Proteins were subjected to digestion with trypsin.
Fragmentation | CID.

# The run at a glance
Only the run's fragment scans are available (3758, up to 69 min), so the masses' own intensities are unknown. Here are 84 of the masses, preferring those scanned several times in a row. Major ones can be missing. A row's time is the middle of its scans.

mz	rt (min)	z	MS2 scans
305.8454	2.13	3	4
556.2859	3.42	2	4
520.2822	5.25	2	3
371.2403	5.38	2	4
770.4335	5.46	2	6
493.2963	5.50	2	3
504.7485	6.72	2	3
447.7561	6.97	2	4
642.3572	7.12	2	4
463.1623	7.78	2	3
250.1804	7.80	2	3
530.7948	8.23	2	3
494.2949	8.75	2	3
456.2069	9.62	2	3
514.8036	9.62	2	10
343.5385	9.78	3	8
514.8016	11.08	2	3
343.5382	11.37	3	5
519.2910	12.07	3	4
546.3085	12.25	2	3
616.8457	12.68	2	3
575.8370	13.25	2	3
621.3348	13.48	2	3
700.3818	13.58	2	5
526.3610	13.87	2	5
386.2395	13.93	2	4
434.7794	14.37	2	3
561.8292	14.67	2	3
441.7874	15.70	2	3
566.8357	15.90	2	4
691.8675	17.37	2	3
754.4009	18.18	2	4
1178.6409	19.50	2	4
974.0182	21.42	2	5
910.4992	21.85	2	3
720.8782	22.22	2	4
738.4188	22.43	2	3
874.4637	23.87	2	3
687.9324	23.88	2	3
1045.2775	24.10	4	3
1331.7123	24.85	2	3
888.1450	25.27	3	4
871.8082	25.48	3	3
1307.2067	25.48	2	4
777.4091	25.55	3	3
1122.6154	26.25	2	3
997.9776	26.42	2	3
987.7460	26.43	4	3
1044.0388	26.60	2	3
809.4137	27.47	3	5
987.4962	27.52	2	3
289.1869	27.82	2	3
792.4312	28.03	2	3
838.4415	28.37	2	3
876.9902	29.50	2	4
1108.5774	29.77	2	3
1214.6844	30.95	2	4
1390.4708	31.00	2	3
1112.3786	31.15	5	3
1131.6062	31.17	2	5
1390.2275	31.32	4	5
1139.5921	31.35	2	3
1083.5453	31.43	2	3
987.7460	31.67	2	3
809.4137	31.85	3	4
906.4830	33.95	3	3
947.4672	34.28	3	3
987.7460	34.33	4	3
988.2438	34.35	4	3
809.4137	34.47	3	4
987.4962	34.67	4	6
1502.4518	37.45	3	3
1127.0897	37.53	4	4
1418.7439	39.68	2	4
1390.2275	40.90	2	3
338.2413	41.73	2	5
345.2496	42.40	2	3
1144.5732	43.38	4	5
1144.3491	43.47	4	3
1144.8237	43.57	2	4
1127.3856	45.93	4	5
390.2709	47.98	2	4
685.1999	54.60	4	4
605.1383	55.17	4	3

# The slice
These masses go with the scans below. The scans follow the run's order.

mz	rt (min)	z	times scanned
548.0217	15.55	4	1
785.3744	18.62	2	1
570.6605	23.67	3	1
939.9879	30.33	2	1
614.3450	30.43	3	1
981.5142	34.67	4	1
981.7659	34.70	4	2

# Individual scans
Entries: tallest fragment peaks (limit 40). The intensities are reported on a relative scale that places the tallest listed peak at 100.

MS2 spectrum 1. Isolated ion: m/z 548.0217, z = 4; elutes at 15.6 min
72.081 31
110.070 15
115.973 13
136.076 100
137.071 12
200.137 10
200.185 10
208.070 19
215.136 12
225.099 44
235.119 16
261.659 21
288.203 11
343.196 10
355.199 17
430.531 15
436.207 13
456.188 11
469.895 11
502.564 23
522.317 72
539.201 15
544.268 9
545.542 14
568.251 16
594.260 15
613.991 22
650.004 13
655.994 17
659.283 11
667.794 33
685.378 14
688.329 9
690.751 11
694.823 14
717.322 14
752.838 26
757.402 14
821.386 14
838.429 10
Ions assigned:
288.203: y2
522.317: y4
261.659: y4 2+
685.378: y5
343.196: y5 2+
757.402: y12 2+
225.099: b2
594.260: b10 2+
667.794: b11 2+
717.322: b12 2+
752.838: b13 2+
659.283: b11-NH3 2+
235.119: internal PH
72.081: imm. V
110.070: imm. H
136.076: imm. Y
Call: SHQGEHERPEFVAYPHLR
P(correct): 90%

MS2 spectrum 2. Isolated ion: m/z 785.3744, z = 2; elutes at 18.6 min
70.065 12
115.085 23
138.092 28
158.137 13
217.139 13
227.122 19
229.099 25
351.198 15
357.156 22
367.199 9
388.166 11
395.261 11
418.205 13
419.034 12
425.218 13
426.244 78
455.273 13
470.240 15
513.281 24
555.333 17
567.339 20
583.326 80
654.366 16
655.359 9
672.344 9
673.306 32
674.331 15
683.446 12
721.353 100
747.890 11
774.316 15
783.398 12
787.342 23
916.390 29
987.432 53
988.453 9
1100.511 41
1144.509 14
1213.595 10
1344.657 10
Ions assigned:
426.244: y4
513.281: y5
673.306: y6
787.342: y7
916.390: y8
987.432: y9
1100.511: y10
1213.595: y11
1344.657: y12
721.353: y13 2+
357.156: b4
470.240: b5
583.326: b6
654.366: b7
783.398: b8
1144.509: b11
555.333: a6
229.099: internal PM
70.065: imm. P
Call: GAPMLLAENC[Carbamidomethyl]SPGPR
P(correct): 99%

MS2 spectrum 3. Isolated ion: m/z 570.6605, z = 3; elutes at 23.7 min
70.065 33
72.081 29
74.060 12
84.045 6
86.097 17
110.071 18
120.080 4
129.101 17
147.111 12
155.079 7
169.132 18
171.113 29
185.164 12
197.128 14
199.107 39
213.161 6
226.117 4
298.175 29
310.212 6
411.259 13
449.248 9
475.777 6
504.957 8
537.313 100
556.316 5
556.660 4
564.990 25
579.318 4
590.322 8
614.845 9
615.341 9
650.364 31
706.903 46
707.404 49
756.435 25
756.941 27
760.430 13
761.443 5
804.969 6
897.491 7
Ions assigned:
147.111: y1
74.060: y1 2+
590.322: y5
760.430: y7
897.491: y8
449.248: y8 2+
579.318: y10 2+
614.845: y11 2+
650.364: y12 2+
706.903: y13 2+
756.435: y14 2+
804.969: y15 2+
199.107: b2
298.175: b3
411.259: b4
475.777: b9 2+
129.101: y1-H2O
171.113: a2
564.990: precursor-NH3 3+
169.132: internal PV-CO
185.164: internal VL-CO
197.128: internal PV
213.161: internal VL
310.212: internal PVL
70.065: imm. P
72.081: imm. V
86.097: imm. L/I
110.071: imm. H
120.080: imm. F
615.341: y11 2+ isotope
707.404: y13 2+ isotope
756.941: y14 2+ isotope
Call: TPVLAAFLHGISNNKK
P(correct): 99%

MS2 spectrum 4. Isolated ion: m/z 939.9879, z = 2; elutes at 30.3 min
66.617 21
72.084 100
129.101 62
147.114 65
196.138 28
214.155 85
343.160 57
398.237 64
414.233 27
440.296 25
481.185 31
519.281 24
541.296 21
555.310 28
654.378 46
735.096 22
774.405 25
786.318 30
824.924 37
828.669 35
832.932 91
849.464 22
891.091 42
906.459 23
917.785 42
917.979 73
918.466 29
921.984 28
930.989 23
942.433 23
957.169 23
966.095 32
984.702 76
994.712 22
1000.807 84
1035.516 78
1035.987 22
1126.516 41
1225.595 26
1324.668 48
Ions assigned:
147.114: y1
786.318: y6
1126.516: y9
1225.595: y10
1324.668: y11
832.932: y14 2+
555.310: b5
654.378: b6
129.101: y1-H2O
774.405: y13-H2O 2+
930.989: precursor-H2O 2+
343.160: internal DVQ
Call: VDVQLVVVQLAETNWK, carrying a potassium ion in place of a proton (+37.956 Da) at an undetermined site
P(correct): 40%
Alternatives: other 60%

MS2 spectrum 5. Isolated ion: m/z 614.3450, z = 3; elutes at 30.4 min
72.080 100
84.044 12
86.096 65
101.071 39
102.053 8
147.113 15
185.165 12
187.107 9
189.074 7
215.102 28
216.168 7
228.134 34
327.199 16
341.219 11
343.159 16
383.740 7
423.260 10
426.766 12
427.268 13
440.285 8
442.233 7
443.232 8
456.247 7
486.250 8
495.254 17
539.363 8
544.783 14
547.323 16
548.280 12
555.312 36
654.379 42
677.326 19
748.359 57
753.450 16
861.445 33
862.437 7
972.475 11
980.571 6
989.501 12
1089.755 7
Ions assigned:
147.113: y1
548.280: y4
677.326: y5
748.359: y6
861.445: y7
989.501: y8
495.254: y8 2+
544.783: y9 2+
215.102: b2
442.233: b4
555.312: b5
654.379: b6
753.450: b7
980.571: b9
972.475: y8-NH3
486.250: y8-H2O 2+
187.107: a2
228.134: internal VQ
327.199: internal VVQ
341.219: internal VQL
343.159: internal DVQ
440.285: internal VQLV
456.247: internal DVQL
72.080: imm. V
84.044: imm. E-H2O
86.096: imm. L/I
101.071: imm. Q
Call: VDVQLVVVQLAETNWK
P(correct): 99%

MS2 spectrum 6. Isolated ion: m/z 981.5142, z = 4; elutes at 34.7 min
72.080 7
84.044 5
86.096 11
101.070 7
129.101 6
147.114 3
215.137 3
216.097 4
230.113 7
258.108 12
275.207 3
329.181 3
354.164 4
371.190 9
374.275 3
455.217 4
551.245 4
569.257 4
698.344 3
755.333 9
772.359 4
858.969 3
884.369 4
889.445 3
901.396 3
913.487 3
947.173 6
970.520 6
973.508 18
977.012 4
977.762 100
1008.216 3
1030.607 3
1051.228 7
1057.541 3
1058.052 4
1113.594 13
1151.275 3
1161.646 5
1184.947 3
Ions assigned:
147.114: y1
275.207: y2
374.275: y3
1030.607: y9
1161.646: y10
1057.541: y19 2+
970.520: y27 3+
1008.216: y28 3+
1051.228: y29 3+
1151.275: y31 3+
1184.947: y32 3+
258.108: b2
371.190: b3
772.359: b6
901.396: b7
129.101: y1-H2O
354.164: b3-NH3
455.217: b4-NH3
569.257: b5-NH3
755.333: b6-NH3
884.369: b7-NH3
101.070: a1
230.113: a2
977.012: precursor-H2O 4+
215.137: internal LT
216.097: internal TN
329.181: internal LTN
72.080: imm. V
84.044: imm. E-H2O
86.096: imm. L/I
Call: QELTNWEIAQTVLVALHSSSPTQEVMEEATLIVKK
P(correct): 90%

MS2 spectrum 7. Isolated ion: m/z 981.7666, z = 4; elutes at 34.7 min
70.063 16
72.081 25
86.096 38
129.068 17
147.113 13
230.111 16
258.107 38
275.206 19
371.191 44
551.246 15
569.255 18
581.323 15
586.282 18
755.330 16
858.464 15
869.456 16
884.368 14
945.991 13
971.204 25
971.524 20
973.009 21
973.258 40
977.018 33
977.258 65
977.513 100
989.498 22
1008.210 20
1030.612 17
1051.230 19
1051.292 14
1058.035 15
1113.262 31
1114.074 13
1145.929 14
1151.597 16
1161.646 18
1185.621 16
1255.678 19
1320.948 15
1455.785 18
Ions assigned:
147.113: y1
275.206: y2
1030.612: y9
1161.646: y10
581.323: y10 2+
858.464: y15 2+
1114.074: y20 2+
1255.678: y23 2+
1008.210: y28 3+
1051.230: y29 3+
1113.262: y30 3+
258.107: b2
371.191: b3
586.282: b5
569.255: b5-NH3
755.330: b6-NH3
884.368: b7-NH3
230.111: a2
977.018: precursor-H2O 4+
977.258: precursor-NH3 4+
70.063: imm. P
72.081: imm. V
86.096: imm. L/I
977.513: precursor-NH3 4+ isotope
Call: QELTNWEIAQTVLVALHSSSPTQEVMEEATLIVKK with an M+1 precursor
P(correct): 85%
Alternatives: other 15%

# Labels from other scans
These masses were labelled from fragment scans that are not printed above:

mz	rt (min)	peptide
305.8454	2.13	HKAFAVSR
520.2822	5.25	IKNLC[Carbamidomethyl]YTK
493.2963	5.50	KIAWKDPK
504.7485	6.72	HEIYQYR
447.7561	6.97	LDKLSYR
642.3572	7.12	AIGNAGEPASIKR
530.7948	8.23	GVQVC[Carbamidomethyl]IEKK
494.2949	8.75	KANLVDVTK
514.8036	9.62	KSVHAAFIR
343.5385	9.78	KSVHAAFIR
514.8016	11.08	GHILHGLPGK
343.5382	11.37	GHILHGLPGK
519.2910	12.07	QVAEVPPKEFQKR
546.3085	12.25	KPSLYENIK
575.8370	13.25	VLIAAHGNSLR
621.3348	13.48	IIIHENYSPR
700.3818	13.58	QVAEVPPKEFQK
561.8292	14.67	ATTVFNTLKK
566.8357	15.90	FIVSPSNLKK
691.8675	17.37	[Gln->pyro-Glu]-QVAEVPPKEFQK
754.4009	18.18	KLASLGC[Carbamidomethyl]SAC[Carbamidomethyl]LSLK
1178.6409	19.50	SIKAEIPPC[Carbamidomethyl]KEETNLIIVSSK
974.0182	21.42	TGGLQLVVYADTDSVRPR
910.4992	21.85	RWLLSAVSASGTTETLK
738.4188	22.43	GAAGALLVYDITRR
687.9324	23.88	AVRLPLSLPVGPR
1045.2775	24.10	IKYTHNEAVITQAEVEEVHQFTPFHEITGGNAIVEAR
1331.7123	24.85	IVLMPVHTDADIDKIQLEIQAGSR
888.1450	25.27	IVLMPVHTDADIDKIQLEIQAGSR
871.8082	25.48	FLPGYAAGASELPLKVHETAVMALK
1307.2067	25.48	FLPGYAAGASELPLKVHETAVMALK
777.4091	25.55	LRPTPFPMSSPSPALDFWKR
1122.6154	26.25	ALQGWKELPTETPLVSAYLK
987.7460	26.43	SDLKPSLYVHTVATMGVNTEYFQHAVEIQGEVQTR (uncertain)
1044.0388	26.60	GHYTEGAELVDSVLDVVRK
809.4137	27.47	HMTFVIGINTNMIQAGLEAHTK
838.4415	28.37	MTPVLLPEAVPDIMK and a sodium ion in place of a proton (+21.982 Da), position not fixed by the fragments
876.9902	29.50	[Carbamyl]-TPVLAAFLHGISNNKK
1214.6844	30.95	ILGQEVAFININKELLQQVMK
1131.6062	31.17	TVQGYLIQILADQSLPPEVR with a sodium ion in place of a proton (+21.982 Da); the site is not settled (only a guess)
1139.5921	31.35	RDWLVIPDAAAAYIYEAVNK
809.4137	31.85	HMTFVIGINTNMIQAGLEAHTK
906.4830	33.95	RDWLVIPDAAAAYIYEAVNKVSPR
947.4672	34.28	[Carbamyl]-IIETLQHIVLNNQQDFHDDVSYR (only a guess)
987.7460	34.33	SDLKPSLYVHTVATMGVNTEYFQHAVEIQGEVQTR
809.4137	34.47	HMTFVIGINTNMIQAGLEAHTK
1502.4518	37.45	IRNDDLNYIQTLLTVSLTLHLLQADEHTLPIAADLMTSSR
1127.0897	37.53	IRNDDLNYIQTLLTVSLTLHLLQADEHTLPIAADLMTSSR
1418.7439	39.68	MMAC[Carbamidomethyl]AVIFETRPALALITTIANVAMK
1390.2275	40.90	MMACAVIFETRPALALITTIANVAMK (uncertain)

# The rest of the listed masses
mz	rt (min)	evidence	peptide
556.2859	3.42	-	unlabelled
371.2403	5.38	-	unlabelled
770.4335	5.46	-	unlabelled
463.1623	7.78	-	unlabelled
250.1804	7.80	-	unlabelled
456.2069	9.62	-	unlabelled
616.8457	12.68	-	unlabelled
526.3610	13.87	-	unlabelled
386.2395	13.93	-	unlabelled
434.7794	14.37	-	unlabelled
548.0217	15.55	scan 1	SHQGEHERPEFVAYPHLR
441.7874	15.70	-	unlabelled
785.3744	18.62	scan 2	GAPMLLAENC[Carbamidomethyl]SPGPR
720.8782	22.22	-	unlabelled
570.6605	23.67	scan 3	TPVLAAFLHGISNNKK
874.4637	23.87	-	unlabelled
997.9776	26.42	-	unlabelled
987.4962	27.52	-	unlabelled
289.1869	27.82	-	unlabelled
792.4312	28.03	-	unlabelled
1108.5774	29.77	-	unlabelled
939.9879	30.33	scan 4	VDVQLVVVQLAETNWK plus a potassium ion in place of a proton (+37.956 Da), site not determined (only a guess)
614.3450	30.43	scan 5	VDVQLVVVQLAETNWK
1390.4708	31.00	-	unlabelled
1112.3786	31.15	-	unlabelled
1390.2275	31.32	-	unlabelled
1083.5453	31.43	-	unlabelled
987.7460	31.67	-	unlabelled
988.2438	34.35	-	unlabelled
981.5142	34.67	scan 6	QELTNWEIAQTVLVALHSSSPTQEVMEEATLIVKK
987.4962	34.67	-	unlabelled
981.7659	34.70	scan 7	QELTNWEIAQTVLVALHSSSPTQEVMEEATLIVKK with an M+1 precursor
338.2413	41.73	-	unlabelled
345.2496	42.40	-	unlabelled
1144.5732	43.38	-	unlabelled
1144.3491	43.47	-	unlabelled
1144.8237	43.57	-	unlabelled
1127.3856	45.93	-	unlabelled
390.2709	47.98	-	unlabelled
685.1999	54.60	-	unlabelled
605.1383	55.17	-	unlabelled